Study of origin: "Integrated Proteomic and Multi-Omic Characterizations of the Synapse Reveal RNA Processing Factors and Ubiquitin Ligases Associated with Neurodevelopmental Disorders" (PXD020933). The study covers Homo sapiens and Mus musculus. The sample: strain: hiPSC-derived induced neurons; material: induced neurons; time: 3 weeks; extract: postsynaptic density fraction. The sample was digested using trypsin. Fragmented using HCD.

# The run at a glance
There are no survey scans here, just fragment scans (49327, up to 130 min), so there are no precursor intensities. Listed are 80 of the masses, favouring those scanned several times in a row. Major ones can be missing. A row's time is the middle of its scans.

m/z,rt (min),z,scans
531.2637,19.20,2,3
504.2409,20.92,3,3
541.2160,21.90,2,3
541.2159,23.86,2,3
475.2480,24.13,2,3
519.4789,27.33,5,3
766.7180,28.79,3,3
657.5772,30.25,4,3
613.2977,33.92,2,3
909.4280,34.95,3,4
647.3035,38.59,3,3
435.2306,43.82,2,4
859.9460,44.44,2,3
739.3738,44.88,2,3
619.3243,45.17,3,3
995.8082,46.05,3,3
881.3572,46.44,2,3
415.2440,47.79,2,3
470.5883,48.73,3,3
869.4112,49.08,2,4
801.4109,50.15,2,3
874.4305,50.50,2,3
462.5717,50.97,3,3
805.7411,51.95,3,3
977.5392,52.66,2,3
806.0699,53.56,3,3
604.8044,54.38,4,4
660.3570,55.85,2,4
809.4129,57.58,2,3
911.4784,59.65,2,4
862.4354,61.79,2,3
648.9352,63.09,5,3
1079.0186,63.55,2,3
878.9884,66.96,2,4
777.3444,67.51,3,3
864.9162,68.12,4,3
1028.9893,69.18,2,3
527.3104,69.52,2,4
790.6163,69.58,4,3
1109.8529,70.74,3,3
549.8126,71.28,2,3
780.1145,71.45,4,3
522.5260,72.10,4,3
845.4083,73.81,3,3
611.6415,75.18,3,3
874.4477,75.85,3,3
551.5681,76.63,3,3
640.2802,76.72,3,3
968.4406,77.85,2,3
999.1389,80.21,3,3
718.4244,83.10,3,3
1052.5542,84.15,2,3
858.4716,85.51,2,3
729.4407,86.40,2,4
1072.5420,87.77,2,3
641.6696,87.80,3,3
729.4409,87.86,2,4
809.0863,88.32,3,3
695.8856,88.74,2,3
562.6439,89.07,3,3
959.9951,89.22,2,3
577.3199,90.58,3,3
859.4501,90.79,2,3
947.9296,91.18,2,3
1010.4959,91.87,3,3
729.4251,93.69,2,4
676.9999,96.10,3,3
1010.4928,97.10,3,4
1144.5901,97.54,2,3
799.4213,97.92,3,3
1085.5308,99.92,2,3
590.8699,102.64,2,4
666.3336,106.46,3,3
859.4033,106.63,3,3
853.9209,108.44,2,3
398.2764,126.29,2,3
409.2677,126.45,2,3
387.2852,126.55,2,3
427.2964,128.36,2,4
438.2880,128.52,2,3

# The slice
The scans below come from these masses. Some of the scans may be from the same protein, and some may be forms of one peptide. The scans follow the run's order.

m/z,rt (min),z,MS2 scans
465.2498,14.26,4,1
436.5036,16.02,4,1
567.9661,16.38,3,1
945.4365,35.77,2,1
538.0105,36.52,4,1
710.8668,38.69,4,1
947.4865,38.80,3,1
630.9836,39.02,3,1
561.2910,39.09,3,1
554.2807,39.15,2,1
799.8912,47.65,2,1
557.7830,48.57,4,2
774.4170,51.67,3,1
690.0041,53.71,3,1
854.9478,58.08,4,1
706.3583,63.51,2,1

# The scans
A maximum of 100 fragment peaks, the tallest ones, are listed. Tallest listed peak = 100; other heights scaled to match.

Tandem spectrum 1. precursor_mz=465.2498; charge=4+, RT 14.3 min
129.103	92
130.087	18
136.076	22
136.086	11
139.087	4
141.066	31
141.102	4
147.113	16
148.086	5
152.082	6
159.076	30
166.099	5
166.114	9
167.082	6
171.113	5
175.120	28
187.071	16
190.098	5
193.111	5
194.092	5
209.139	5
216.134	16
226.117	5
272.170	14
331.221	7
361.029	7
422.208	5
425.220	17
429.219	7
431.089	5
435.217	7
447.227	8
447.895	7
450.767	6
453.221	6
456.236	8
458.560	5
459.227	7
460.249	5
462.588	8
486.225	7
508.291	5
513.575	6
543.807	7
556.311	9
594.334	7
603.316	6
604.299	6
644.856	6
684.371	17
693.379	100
Labelled peaks:
  175.120 y1 +R
  331.221 y2 +R
  166.114 y2²⁺
  450.767 y7²⁺
  508.291 y8²⁺ +D
  543.807 y9²⁺ +A
  594.334 y10²⁺ +T
  644.856 y11²⁺ +T
  693.379 y12²⁺ +P
  462.588 y12³⁺
  187.071 b2 +GE
  429.219 y3-NH3
  684.371 y12-H2O²⁺
  159.076 a2
Peptide call: GEASKPTTADNKVIDRR
P(correct): 99%

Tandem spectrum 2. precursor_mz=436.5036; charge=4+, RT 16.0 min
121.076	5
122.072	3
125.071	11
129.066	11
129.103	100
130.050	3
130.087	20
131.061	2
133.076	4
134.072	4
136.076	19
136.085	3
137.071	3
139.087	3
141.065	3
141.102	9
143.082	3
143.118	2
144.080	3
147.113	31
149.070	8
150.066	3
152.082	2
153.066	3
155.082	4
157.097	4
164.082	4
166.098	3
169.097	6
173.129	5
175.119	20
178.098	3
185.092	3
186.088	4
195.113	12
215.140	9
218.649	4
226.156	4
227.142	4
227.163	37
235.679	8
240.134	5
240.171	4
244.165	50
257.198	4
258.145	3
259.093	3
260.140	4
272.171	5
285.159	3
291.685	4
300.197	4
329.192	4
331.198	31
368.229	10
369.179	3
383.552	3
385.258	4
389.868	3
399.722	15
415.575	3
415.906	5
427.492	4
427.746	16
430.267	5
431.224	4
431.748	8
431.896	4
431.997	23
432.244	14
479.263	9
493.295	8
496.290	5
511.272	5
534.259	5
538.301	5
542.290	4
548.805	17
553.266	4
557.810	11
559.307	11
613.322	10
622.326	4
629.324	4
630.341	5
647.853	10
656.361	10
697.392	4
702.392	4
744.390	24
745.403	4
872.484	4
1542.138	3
Labelled peaks: -
Peptide call: no reliable match

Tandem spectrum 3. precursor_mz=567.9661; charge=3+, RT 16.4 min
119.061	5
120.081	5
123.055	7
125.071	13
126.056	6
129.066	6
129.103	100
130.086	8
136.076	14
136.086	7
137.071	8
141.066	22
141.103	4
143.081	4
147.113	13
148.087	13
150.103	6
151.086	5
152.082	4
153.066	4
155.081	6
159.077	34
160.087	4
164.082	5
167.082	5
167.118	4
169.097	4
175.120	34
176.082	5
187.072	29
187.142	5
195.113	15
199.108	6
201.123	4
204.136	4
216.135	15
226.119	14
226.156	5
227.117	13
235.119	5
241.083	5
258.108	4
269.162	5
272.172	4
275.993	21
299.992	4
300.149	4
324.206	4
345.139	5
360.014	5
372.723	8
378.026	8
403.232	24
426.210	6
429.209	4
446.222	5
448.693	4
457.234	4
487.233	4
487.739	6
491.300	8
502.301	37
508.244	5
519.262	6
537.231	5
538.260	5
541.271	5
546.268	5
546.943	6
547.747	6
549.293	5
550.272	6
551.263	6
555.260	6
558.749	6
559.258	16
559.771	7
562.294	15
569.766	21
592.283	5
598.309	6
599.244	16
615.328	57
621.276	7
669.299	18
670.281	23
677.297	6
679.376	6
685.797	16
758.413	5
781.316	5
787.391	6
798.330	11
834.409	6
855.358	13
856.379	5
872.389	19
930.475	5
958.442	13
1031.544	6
Relative to scan 1, this peptide measures about 156.09 Da lighter. Shared peaks include scan 1's b2 and y1. Shifted by that mass, divided by the ion's charge: scan 1's y7²⁺ to 372.723 (y6²⁺ here), y12²⁺ to 615.328 (y11²⁺ here).
Labelled peaks:
  175.120 y1 +R
  403.232 y3 +ID
  502.301 y4 +V
  372.723 y6²⁺ +NK
  1031.544 y9 +TAD
  615.328 y11²⁺ +PT
  679.376 y12²⁺ +K
  758.413 y14²⁺ +AS
  187.072 b2 +GE
  258.108 b3 +A
  345.139 b4 +S
  958.442 b10
  592.283 b12-NH3²⁺
  159.077 a2
  562.294 precursor-NH3³⁺
  429.209 int(ADNK)
Peptide call: GEASKPTTADNKVIDR
P(correct): 99%

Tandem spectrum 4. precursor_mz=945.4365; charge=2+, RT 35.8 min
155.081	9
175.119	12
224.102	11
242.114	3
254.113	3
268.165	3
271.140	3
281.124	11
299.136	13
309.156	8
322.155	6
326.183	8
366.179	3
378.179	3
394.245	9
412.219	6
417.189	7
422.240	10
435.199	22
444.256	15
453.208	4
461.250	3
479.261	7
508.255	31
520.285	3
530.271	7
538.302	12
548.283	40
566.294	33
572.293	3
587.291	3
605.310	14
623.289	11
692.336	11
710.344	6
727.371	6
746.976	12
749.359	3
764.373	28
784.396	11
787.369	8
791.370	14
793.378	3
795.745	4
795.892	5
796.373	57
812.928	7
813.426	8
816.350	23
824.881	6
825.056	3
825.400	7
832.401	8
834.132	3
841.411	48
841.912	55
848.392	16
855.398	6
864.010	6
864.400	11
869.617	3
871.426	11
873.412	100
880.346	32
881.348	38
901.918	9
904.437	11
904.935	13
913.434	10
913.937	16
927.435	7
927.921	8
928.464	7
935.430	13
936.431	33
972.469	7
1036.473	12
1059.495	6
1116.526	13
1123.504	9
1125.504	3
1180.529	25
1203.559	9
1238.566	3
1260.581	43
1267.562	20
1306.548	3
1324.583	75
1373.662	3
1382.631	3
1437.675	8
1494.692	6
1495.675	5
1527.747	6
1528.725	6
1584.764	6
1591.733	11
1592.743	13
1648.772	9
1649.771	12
Labelled peaks:
  175.119 y1 +R
  322.155 y2 +M[Oxidation]
  508.255 y4 +SV
  623.289 y5 +D
  791.370 y7 +PA
  848.392 y8 +G
  935.430 y9 +S
  1036.473 y10 +T
  1123.504 y11 +S
  1180.529 y12 +G
  1267.562 y13 +S
  1324.583 y14 +G
  1437.675 y15 +L
  1494.692 y16 +G
  1591.733 y17 +P
  796.373 y17²⁺
  1648.772 y18 +G
  824.881 y18²⁺
  873.412 y19²⁺ +P
  901.918 y20²⁺ +G
  242.114 b3 +SGP
  299.136 b4 +G
  453.208 b6 +PG
  566.294 b7 +L
  710.344 b9 +GS
  1382.631 b17
  444.256 y4-CH4SO
  727.371 y7-CH4SO
  784.396 y8-CH4SO
  871.426 y9-CH4SO
  972.469 y10-CH4SO
  1116.526 y12-CH4SO
  1203.559 y13-CH4SO
  1260.581 y14-CH4SO
  1373.662 y15-CH4SO
  1527.747 y17-CH4SO
  764.373 y17-CH4SO²⁺
  787.369 y17-H2O²⁺
  1584.764 y18-CH4SO
  841.411 y19-CH4SO²⁺
  864.400 y19-H2O²⁺
  224.102 b3-H2O
  281.124 b4-H2O
  378.179 b5-H2O
  435.199 b6-H2O
  548.283 b7-H2O
  605.310 b8-H2O
  692.336 b9-H2O
  749.359 b10-H2O
  271.140 a4
  538.302 a7
  913.434 precursor-CH4SO²⁺
  936.431 precursor-H2O²⁺
  155.081 int(GP)
  268.165 int(PGL)
  309.156 int(GPGP)
  412.219 int(PGLGS)
  422.240 int(PGPGL)
  479.261 int(PGPGLG)
  841.912 y19-CH4SO²⁺+i
  913.937 precursor-CH4SO²⁺+i
  1592.743 y17+i
  1649.771 y18+i
Peptide call: SGPGPGLGSGSTSGPADSVM[Oxidation]R
P(correct): 99%

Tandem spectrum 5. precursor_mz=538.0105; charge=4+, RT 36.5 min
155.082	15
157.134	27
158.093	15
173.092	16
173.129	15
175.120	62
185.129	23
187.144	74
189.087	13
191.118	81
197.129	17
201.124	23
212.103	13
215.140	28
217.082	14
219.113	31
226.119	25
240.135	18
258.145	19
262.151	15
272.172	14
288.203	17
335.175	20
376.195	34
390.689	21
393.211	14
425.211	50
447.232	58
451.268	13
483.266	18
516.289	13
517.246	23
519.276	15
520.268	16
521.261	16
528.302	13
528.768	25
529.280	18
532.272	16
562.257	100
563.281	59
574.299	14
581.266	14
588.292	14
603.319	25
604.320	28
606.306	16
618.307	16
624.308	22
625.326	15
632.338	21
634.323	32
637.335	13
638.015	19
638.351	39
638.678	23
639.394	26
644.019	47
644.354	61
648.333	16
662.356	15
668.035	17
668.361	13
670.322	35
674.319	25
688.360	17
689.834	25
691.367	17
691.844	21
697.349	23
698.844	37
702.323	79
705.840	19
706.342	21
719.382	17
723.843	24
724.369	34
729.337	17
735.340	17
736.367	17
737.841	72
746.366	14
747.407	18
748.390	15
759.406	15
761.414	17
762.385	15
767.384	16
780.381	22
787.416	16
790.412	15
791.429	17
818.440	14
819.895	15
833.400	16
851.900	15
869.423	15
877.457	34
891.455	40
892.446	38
Labelled peaks:
  175.120 y1 +R
  262.151 y2 +S
  376.195 y3 +N
  447.232 y4 +A
  562.257 y5 +D
  637.335 y11²⁺
  729.337 b5
  581.266 b8²⁺ +M[Oxidation]ER
  702.323 b10²⁺ +LE
  737.841 b11²⁺ +A
  851.900 b13²⁺ +LD
  158.093 y1-NH3
Peptide call: WREEQM[Oxidation]ERLEALDANSR
P(correct): 99%

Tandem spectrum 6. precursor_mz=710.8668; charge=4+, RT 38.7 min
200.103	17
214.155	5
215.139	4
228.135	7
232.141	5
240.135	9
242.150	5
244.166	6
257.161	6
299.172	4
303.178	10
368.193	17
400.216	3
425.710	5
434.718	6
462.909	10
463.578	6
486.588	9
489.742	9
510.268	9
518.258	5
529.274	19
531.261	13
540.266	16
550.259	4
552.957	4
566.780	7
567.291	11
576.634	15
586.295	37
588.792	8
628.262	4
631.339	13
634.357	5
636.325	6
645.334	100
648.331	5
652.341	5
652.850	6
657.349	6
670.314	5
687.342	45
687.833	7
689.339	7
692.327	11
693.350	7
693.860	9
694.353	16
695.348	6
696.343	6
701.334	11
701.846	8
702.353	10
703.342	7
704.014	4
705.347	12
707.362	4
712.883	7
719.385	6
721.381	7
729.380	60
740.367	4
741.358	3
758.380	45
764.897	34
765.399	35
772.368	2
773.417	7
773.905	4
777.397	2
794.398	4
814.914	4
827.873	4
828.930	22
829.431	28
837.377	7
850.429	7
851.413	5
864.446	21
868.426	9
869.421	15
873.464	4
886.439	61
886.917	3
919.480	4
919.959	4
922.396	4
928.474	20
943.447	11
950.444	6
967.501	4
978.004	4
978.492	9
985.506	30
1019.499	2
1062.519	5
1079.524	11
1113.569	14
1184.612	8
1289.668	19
Labelled peaks:
  232.141 y2 +GR
  303.178 y3 +A
  529.274 y5 +PE
  586.295 y6 +G
  687.342 y7 +T
  758.380 y8 +A
  886.439 y9 +Q
  985.506 y10 +V
  1113.569 y11 +Q
  1184.612 y12 +A
  721.381 b7
  425.710 b8²⁺ +E
  489.742 b9²⁺ +Q
  1079.524 b10 +T
  540.266 b10²⁺
  588.792 b11²⁺ +P
  1289.668 b12 +L
  645.334 b12²⁺
  693.860 b13²⁺ +P
  462.909 b13³⁺
  729.380 b14²⁺ +A
  486.588 b14³⁺
  764.897 b15²⁺ +A
  510.268 b15³⁺
  828.930 b16²⁺ +Q
  552.957 b16³⁺
  864.446 b17²⁺ +A
  576.634 b17³⁺
  928.474 b18²⁺ +Q
  978.004 b19²⁺ +V
  652.341 b19³⁺
  670.314 y7-NH3
  740.367 y8-H2O
  741.358 y8-NH3
  868.426 y9-H2O
  869.421 y9-NH3
  434.718 y9-H2O²⁺
  967.501 y10-H2O
  567.291 b6-NH3
  531.261 b10-H2O²⁺
  636.325 b12-H2O²⁺
  919.959 b18-NH3²⁺
  200.103 int(AQ)
  228.135 int(QV)
  240.135 int(PAA)
  299.172 int(AQV)
  368.193 int(PAAQ)
  400.216 int(VQAT)
  765.399 b15²⁺+i
  829.431 b16²⁺+i
Peptide call: RAEGLGHEQTPLPAAQAQVQATGPEAGR
P(correct): 99%

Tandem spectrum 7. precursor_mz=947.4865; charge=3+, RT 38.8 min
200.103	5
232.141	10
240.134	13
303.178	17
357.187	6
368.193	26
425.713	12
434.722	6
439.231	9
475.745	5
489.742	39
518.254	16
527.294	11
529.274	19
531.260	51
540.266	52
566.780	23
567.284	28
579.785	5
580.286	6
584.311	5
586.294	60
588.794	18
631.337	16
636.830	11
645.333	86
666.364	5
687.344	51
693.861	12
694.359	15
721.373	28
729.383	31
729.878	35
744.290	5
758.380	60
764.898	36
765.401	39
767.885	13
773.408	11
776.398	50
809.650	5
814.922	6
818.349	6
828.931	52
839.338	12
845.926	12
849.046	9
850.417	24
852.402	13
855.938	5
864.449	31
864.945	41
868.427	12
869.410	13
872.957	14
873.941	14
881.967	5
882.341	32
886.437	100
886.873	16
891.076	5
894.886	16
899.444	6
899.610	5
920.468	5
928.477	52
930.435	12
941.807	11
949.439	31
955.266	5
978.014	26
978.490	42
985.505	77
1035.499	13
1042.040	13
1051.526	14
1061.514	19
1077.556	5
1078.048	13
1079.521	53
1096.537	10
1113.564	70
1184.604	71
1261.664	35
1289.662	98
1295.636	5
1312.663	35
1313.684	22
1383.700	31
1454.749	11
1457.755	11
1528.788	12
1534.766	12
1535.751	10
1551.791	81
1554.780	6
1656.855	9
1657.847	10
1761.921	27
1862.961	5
Same neutral mass as scan 6, at another charge and at about the same time. The peaks in common include scan 6's y5, y6, y7, y8, y9, y10, y11 and y12.
Labelled peaks:
  232.141 y2 +GR
  303.178 y3 +A
  529.274 y5 +PE
  586.294 y6 +G
  687.344 y7 +T
  758.380 y8 +A
  886.437 y9 +Q
  985.505 y10 +V
  1113.564 y11 +Q
  1184.604 y12 +A
  1312.663 y13 +Q
  1383.700 y14 +A
  1454.749 y15 +A
  1551.791 y16 +P
  776.398 y16²⁺
  1761.921 y18 +PL
  1862.961 y19 +T
  357.187 b3 +RAE
  527.294 b5 +GL
  584.311 b6 +G
  721.373 b7 +H
  850.417 b8 +E
  425.713 b8²⁺
  489.742 b9²⁺ +Q
  1079.521 b10 +T
  540.266 b10²⁺
  588.794 b11²⁺ +P
  1289.662 b12 +L
  645.333 b12²⁺
  693.861 b13²⁺ +P
  1457.755 b14 +A
  729.383 b14²⁺
  1528.788 b15 +A
  764.898 b15²⁺
  1656.855 b16 +Q
  828.931 b16²⁺
  864.449 b17²⁺ +A
  928.477 b18²⁺ +Q
  978.014 b19²⁺ +V
  1042.040 b20²⁺ +Q
  1077.556 b21²⁺ +A
  868.427 y9-H2O
  869.410 y9-NH3
  434.722 y9-H2O²⁺
  1096.537 y11-NH3
  1295.636 y13-NH3
  1534.766 y16-NH3
  767.885 y16-NH3²⁺
  872.957 y18-NH3²⁺
  1051.526 y21-H2O²⁺
  567.284 b6-NH3
  1061.514 b10-H2O
  531.260 b10-H2O²⁺
  579.785 b11-H2O²⁺
  855.938 b17-NH3²⁺
  1261.664 a12
  941.807 precursor-NH3³⁺
  200.103 int(AQ)
  240.134 int(PAA)
  368.193 int(PAAQ)
  439.231 int(PAAQA)
  580.286 b11-H2O²⁺+i
  694.359 b13²⁺+i
  765.401 b15²⁺+i
  864.945 b17²⁺+i
  1657.847 b16+i
Peptide call: RAEGLGHEQTPLPAAQAQVQATGPEAGR
P(correct): 99%

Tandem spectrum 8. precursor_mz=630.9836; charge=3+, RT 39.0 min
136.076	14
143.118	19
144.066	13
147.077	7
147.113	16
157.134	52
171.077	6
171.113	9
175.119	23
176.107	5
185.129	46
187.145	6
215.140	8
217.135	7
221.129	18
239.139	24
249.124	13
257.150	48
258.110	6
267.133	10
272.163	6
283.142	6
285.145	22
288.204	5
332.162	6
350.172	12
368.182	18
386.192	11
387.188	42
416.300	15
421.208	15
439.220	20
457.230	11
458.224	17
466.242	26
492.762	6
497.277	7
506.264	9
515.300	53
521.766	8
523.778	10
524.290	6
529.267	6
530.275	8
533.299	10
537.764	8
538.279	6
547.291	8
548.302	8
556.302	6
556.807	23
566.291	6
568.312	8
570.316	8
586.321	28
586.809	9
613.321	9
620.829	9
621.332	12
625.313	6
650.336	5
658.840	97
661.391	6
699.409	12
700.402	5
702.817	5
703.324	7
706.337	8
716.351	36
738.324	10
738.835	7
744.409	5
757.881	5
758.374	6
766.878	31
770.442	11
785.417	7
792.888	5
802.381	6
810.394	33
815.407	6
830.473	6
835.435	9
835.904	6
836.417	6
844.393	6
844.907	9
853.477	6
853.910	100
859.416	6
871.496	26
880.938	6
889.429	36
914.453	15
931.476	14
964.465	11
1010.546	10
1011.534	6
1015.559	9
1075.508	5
Labelled peaks:
  175.119 y1 +R
  931.476 y8
  466.242 y8²⁺
  530.275 y9²⁺ +Q
  586.809 y10²⁺ +L
  658.840 y12²⁺ +GS
  716.351 y13²⁺ +D
  766.878 y14²⁺ +T
  810.394 y15²⁺ +S
  853.910 y16²⁺ +S
  889.429 y17²⁺ +A
  185.129 b2 +LA
  272.163 b3 +S
  914.453 y8-NH3
  844.907 y16-H2O²⁺
  157.134 a2
  625.313 precursor-NH3³⁺
Peptide call: LASSTDGSLQPFGDSPRR
P(correct): 99%

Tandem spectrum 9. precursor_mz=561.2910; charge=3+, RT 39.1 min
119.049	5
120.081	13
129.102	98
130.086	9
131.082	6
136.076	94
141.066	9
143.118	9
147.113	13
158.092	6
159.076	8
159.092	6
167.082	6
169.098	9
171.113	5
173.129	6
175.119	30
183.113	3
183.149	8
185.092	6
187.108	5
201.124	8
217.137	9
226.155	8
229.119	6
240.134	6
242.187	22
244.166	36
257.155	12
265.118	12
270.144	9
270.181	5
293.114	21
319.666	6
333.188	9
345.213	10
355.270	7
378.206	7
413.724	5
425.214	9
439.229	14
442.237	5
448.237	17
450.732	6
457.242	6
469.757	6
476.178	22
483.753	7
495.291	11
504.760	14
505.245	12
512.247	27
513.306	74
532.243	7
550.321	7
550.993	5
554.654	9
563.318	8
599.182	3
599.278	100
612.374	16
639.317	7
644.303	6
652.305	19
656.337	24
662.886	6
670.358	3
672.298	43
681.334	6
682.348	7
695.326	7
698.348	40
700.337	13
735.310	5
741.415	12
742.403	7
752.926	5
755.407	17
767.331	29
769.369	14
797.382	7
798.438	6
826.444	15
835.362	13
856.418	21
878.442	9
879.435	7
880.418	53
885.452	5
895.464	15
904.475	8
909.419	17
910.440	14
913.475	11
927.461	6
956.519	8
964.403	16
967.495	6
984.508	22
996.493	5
Labelled peaks:
  175.119 y1 +R
  425.214 y3 +SY
  512.247 y4 +S
  599.278 y5 +S
  698.348 y6 +V
  856.418 y8 +SA
  927.461 y9 +A
  656.337 b5
  755.407 b6 +V
  378.206 b6²⁺
  826.444 b7 +A
  413.724 b7²⁺
  913.475 b8 +S
  457.242 b8²⁺
  984.508 b9 +A
  158.092 y1-NH3
  504.760 y10-H2O²⁺
  505.245 y10-NH3²⁺
  639.317 b5-NH3
  319.666 b5-H2O²⁺
  895.464 b8-H2O
  448.237 b8-H2O²⁺
  967.495 b9-NH3
  483.753 b9-H2O²⁺
  956.519 a9
  136.076 immonium Y
Peptide call: QIREEVASAVSSSYR
P(correct): 99%

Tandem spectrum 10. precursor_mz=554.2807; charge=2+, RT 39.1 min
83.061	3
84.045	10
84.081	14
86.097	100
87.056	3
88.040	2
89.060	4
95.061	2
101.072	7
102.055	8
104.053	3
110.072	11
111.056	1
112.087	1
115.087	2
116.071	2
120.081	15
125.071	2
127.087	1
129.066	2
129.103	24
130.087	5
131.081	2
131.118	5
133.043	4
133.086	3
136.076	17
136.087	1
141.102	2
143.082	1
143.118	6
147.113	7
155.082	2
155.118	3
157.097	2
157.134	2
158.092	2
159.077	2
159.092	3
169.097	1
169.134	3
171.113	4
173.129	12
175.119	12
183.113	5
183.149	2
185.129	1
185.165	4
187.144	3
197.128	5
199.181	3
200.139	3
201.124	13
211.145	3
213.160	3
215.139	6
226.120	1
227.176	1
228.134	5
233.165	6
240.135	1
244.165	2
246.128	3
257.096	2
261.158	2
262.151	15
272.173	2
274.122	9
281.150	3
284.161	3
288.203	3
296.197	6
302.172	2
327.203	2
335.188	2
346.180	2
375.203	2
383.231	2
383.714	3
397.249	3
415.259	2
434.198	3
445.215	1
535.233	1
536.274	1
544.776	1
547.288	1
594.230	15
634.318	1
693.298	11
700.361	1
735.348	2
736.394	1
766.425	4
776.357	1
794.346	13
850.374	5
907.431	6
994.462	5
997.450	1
Labelled peaks:
  175.119 y1 +R
  262.151 y2 +S
  434.198 y4 +GD
  594.230 y5 +C[Carbamidomethyl]
  693.298 y6 +V
  794.346 y7 +T
  907.431 y8 +L
  994.462 y9 +S
  201.124 b2 +LS
  415.259 b4 +LT
  158.092 y1-NH3
  445.215 y8-H2O²⁺
  183.113 b2-H2O
  296.197 b3-H2O
  397.249 b4-H2O
  173.129 a2
  187.144 int(LT-CO)
  197.128 int(LT-H2O)
  215.139 int(LT)
  284.161 int(SLT-H2O)
  302.172 int(SLT)
  86.097 immonium L/I
  88.040 immonium D
  112.087 immonium R-NH3
  133.043 immonium C(cam)
Peptide call: LSLTVC[Carbamidomethyl]GDSR
P(correct): 99%

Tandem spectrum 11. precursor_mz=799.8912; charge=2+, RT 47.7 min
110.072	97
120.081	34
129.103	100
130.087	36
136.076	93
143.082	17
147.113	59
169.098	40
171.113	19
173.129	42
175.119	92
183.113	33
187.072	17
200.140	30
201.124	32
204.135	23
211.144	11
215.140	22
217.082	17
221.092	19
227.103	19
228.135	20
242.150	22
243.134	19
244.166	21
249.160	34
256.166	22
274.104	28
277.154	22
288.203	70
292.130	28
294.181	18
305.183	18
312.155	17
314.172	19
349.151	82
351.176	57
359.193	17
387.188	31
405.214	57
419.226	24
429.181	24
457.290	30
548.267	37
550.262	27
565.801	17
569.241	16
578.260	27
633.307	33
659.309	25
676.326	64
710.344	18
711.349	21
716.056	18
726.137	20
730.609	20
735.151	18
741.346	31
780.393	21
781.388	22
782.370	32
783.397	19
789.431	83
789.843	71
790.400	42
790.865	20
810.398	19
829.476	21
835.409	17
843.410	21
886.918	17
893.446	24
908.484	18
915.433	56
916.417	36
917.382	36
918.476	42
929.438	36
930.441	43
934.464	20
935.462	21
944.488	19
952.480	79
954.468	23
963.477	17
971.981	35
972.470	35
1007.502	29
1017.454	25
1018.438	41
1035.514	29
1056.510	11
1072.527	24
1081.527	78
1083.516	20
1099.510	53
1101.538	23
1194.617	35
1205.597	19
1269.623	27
Labelled peaks:
  147.113 y1 +K
  305.183 y3 +SA
  419.226 y4 +N
  548.267 y5 +E
  676.326 y6 +Q
  952.480 y8 +YL
  1099.510 y9 +M[Oxidation]
  550.262 y9²⁺
  1269.623 y11 +GL
  201.124 b2 +IS
  387.188 b4 +EG
  129.103 y1-H2O
  130.087 y1-NH3
  200.140 y2-H2O
  934.464 y8-H2O
  1035.514 y9-CH4SO
  183.113 b2-H2O
  312.155 b3-H2O
  173.129 a2
  359.193 a4
  274.104 int(SEG)
  405.214 int(YLQ)
  136.076 immonium Y
  935.462 y8-H2O+i
Peptide call: ISEGLM[Oxidation]YLQENSAK
P(correct): 99%

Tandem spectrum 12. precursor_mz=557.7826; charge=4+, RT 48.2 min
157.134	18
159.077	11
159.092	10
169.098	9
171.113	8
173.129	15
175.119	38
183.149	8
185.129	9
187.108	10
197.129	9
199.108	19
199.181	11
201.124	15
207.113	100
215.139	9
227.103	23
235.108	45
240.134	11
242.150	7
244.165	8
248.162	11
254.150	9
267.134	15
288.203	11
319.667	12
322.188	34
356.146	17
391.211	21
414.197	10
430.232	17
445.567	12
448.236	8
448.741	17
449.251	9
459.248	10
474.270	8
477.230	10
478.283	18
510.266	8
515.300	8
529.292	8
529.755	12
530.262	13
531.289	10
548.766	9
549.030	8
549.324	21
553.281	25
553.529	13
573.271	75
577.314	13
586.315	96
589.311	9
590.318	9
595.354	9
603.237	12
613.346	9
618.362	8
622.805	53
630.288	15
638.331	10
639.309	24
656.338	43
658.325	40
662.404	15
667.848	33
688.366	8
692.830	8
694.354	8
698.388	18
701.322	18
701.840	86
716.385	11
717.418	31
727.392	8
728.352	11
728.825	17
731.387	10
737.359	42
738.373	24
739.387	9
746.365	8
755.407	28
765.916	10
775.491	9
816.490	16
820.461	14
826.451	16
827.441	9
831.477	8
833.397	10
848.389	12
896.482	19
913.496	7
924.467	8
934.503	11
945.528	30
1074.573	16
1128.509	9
Compared with scan 9, this peptide measures about 546.25 Da heavier. Shared peaks include scan 9's b5, b6, b7 and y1.
Labelled peaks:
  175.119 y1 +R
  322.188 y2 +F
  529.755 y8²⁺
  573.271 y9²⁺ +S
  622.805 y10²⁺ +V
  658.325 y11²⁺ +A
  701.840 y12²⁺ +S
  737.359 y13²⁺ +A
  242.150 b2 +QI
  656.338 b5 +REE
  755.407 b6 +V
  826.451 b7 +A
  477.230 y7-H2O²⁺
  1128.509 y9-NH3
  692.830 y12-H2O²⁺
  728.352 y13-H2O²⁺
  510.266 b4-NH3
  638.331 b5-H2O
  639.309 b5-NH3
  319.667 b5-H2O²⁺
  738.373 b6-NH3
  448.236 b8-H2O²⁺
  553.281 precursor-H2O⁴⁺
  553.529 precursor-NH3⁴⁺
Peptide call: QIREEVASAVSSSYRNEFR
P(correct): 99%

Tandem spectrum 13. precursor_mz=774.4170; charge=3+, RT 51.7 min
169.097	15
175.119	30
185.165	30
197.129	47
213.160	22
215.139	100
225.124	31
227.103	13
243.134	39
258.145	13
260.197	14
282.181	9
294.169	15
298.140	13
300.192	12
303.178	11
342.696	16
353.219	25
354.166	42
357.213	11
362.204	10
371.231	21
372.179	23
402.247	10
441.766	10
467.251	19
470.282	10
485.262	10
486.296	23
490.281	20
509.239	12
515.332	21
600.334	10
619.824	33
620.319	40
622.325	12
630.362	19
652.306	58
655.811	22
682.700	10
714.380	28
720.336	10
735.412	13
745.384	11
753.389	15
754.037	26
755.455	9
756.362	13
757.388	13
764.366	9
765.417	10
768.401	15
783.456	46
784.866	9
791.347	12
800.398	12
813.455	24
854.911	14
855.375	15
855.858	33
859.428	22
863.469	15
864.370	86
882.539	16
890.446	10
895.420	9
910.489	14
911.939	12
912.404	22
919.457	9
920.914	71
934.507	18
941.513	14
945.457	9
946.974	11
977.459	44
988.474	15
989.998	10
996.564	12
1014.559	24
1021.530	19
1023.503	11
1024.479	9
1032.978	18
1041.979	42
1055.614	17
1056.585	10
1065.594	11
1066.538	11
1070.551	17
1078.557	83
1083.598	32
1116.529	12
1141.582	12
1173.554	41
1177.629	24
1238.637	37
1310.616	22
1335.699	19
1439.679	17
Labelled peaks:
  260.197 y2 +LK
  486.296 y4 +PE
  600.334 y5 +N
  714.380 y6 +N
  813.455 y7 +V
  941.513 y8 +Q
  1070.551 y9 +E
  1141.582 y10 +A
  1238.637 y11 +P
  619.824 y11²⁺
  490.281 b4
  294.169 b5²⁺ +P
  342.696 b6²⁺ +P
  783.456 b7 +V
  441.766 b8²⁺ +V
  470.282 b9²⁺ +G
  996.564 b10 +G
  1083.598 b11 +S
  371.231 y3-H2O
  859.428 y17-NH3²⁺
  1065.594 b11-H2O
  755.455 a7
  768.401 precursor-H2O³⁺
  298.140 int(PAE)
  353.219 int(PVVG)
Peptide call: GRYLPPVVGGSPAEQVNNPELK
P(correct): 99%

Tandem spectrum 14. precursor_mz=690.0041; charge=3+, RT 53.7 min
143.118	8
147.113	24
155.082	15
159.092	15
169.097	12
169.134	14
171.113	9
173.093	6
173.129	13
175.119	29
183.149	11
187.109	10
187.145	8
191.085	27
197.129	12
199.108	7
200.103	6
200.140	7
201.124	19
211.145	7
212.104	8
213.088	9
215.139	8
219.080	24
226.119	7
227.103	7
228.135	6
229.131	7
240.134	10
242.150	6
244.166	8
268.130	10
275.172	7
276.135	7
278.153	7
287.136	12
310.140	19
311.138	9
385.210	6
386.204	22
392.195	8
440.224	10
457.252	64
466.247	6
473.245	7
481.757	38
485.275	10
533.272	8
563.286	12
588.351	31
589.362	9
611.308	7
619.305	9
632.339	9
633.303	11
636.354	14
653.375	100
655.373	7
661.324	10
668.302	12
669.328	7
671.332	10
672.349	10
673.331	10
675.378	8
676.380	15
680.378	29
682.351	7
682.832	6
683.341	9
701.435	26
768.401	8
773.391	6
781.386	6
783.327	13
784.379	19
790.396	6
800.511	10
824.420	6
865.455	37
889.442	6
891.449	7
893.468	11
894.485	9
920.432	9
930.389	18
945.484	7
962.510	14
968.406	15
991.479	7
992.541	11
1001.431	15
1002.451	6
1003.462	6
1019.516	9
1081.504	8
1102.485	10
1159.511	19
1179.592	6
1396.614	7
Labelled peaks:
  457.252 y4
  229.131 y4²⁺
  653.375 y6 +PV
  768.401 y7 +D
  865.455 y8 +P
  962.510 y9 +P
  481.757 y9²⁺
  187.109 b2 +VS
  386.204 b4 +AQ
  485.275 b5 +V
  632.339 b6 +F
  889.442 b8 +QE
  440.224 y4-NH3
  636.354 y6-NH3
  945.484 y9-NH3
  473.245 y9-NH3²⁺
  169.097 b2-H2O
  240.134 b3-H2O
  287.136 int(SAQ)
  310.140 int(PPD)
Peptide call: VSAQVFQEC[Carbamidomethyl]GPPDPVPARN
P(correct): 99%

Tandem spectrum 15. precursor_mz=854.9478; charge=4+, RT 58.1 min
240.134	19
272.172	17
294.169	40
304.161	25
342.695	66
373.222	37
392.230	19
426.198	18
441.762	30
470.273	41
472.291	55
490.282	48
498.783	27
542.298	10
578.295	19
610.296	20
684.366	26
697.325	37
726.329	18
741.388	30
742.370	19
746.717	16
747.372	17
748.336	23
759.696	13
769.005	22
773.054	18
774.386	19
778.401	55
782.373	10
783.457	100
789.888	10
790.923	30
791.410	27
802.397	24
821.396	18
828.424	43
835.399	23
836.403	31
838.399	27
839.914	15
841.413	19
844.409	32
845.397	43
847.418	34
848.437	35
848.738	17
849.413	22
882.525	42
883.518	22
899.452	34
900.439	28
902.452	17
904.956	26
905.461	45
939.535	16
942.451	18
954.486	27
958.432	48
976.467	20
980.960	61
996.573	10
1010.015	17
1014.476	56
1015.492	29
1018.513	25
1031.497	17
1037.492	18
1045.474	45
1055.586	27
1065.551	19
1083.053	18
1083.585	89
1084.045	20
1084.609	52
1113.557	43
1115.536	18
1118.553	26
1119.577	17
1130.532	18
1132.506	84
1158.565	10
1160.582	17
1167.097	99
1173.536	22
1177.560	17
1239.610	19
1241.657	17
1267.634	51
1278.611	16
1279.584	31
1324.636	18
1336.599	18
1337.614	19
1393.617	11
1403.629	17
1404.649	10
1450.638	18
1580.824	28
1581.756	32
Labelled peaks:
  373.222 y3 +PTR
  472.291 y4 +V
  684.366 y6 +PD
  741.388 y7 +G
  828.424 y8 +S
  899.452 y9 +A
  1014.476 y10 +D
  1113.557 y11 +V
  1241.657 y12 +K
  1580.824 y15 +PEL
  790.923 y15²⁺
  904.956 y17²⁺ +NN
  954.486 y18²⁺ +V
  1018.513 y19²⁺ +Q
  1083.053 y20²⁺ +E
  1118.553 y21²⁺ +A
  1167.097 y22²⁺ +P
  778.401 y22³⁺
  1267.634 y25²⁺ +GGS
  490.282 b4
  294.169 b5²⁺ +P
  342.695 b6²⁺ +P
  783.457 b7 +V
  392.230 b7²⁺
  882.525 b8 +V
  441.762 b8²⁺
  939.535 b9 +G
  470.273 b9²⁺
  996.573 b10 +G
  498.783 b10²⁺
  1083.585 b11 +S
  542.298 b11²⁺
  1010.015 y19-NH3²⁺
  1158.565 y22-NH3²⁺
  426.198 int(PAEQ)
  905.461 y17²⁺+i
Peptide call: GRYLPPVVGGSPAEQVNNPELKVDASGPDVPTR selected as M+1
P(correct): 95%

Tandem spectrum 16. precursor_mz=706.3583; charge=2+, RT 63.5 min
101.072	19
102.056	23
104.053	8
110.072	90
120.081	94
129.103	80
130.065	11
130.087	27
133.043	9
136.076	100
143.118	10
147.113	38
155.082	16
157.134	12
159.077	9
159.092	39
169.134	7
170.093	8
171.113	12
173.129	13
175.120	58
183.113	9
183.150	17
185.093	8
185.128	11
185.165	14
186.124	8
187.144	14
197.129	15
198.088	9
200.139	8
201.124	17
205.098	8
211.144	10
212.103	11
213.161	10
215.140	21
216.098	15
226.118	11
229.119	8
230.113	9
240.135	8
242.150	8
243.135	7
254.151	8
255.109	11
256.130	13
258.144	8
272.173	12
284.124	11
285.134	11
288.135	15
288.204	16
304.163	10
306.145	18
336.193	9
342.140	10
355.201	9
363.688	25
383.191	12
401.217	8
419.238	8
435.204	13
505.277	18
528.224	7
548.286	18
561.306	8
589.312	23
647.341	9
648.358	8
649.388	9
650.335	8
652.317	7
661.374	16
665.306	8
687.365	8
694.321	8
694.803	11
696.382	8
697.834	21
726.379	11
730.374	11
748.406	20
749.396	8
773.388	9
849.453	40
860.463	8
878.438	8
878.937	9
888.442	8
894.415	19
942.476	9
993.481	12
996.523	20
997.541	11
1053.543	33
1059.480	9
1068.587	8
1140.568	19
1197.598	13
Labelled peaks:
  147.113 y1 +K
  505.277 y4 +PFN
  665.306 y5 +C[Carbamidomethyl]
  894.415 y8 +SAA
  993.481 y9 +V
  205.098 b2 +GF
  306.145 b3 +T
  129.103 y1-H2O
  130.087 y1-NH3
  288.135 b3-H2O
  401.217 b4-H2O
  120.081 immonium F
  133.043 immonium C(cam)
Peptide call: GFTLVSAAC[Carbamidomethyl]PFNK
P(correct): 99%

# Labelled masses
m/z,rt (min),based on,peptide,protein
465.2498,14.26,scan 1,GEASKPTTADNKVIDRR,MAP6
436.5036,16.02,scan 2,unknown,-
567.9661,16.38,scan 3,GEASKPTTADNKVIDR,MAP6
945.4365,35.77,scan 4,SGPGPGLGSGSTSGPADSVM[Oxidation]R,MAP6
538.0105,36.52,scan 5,WREEQM[Oxidation]ERLEALDANSR,CLTA
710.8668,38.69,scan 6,RAEGLGHEQTPLPAAQAQVQATGPEAGR,MAP6
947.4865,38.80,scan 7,RAEGLGHEQTPLPAAQAQVQATGPEAGR,MAP6
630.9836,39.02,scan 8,LASSTDGSLQPFGDSPRR,GPC2
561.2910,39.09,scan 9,QIREEVASAVSSSYR,MAP6
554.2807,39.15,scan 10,LSLTVC[Carbamidomethyl]GDSR,GPC2
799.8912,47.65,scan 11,ISEGLM[Oxidation]YLQENSAK,GPC2
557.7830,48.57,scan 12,QIREEVASAVSSSYRNEFR,MAP6
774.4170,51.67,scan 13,GRYLPPVVGGSPAEQVNNPELK,GPC2
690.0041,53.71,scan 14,VSAQVFQEC[Carbamidomethyl]GPPDPVPARN,GPC2
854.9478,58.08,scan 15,GRYLPPVVGGSPAEQVNNPELKVDASGPDVPTR selected as M+1,GPC2
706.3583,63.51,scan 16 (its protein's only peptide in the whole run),GFTLVSAAC[Carbamidomethyl]PFNK,VEZT (rests on one peptide)

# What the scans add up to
- Scans 1, 3, 4, 6, 7, 9 and 12: 6 peptides of Microtubule-associated protein 6 (MAP6, Q96JE9). These scans cover residues 102-122, 250-277, 288-306 and 342-358 of its 813 residues.
- Scans 8, 10, 11, 13, 14 and 15: 6 peptides of Glypican-2 (GPC2, Q8N158). These scans cover residues 195-212, 324-356, 408-417 and 436-468 of its 579 residues.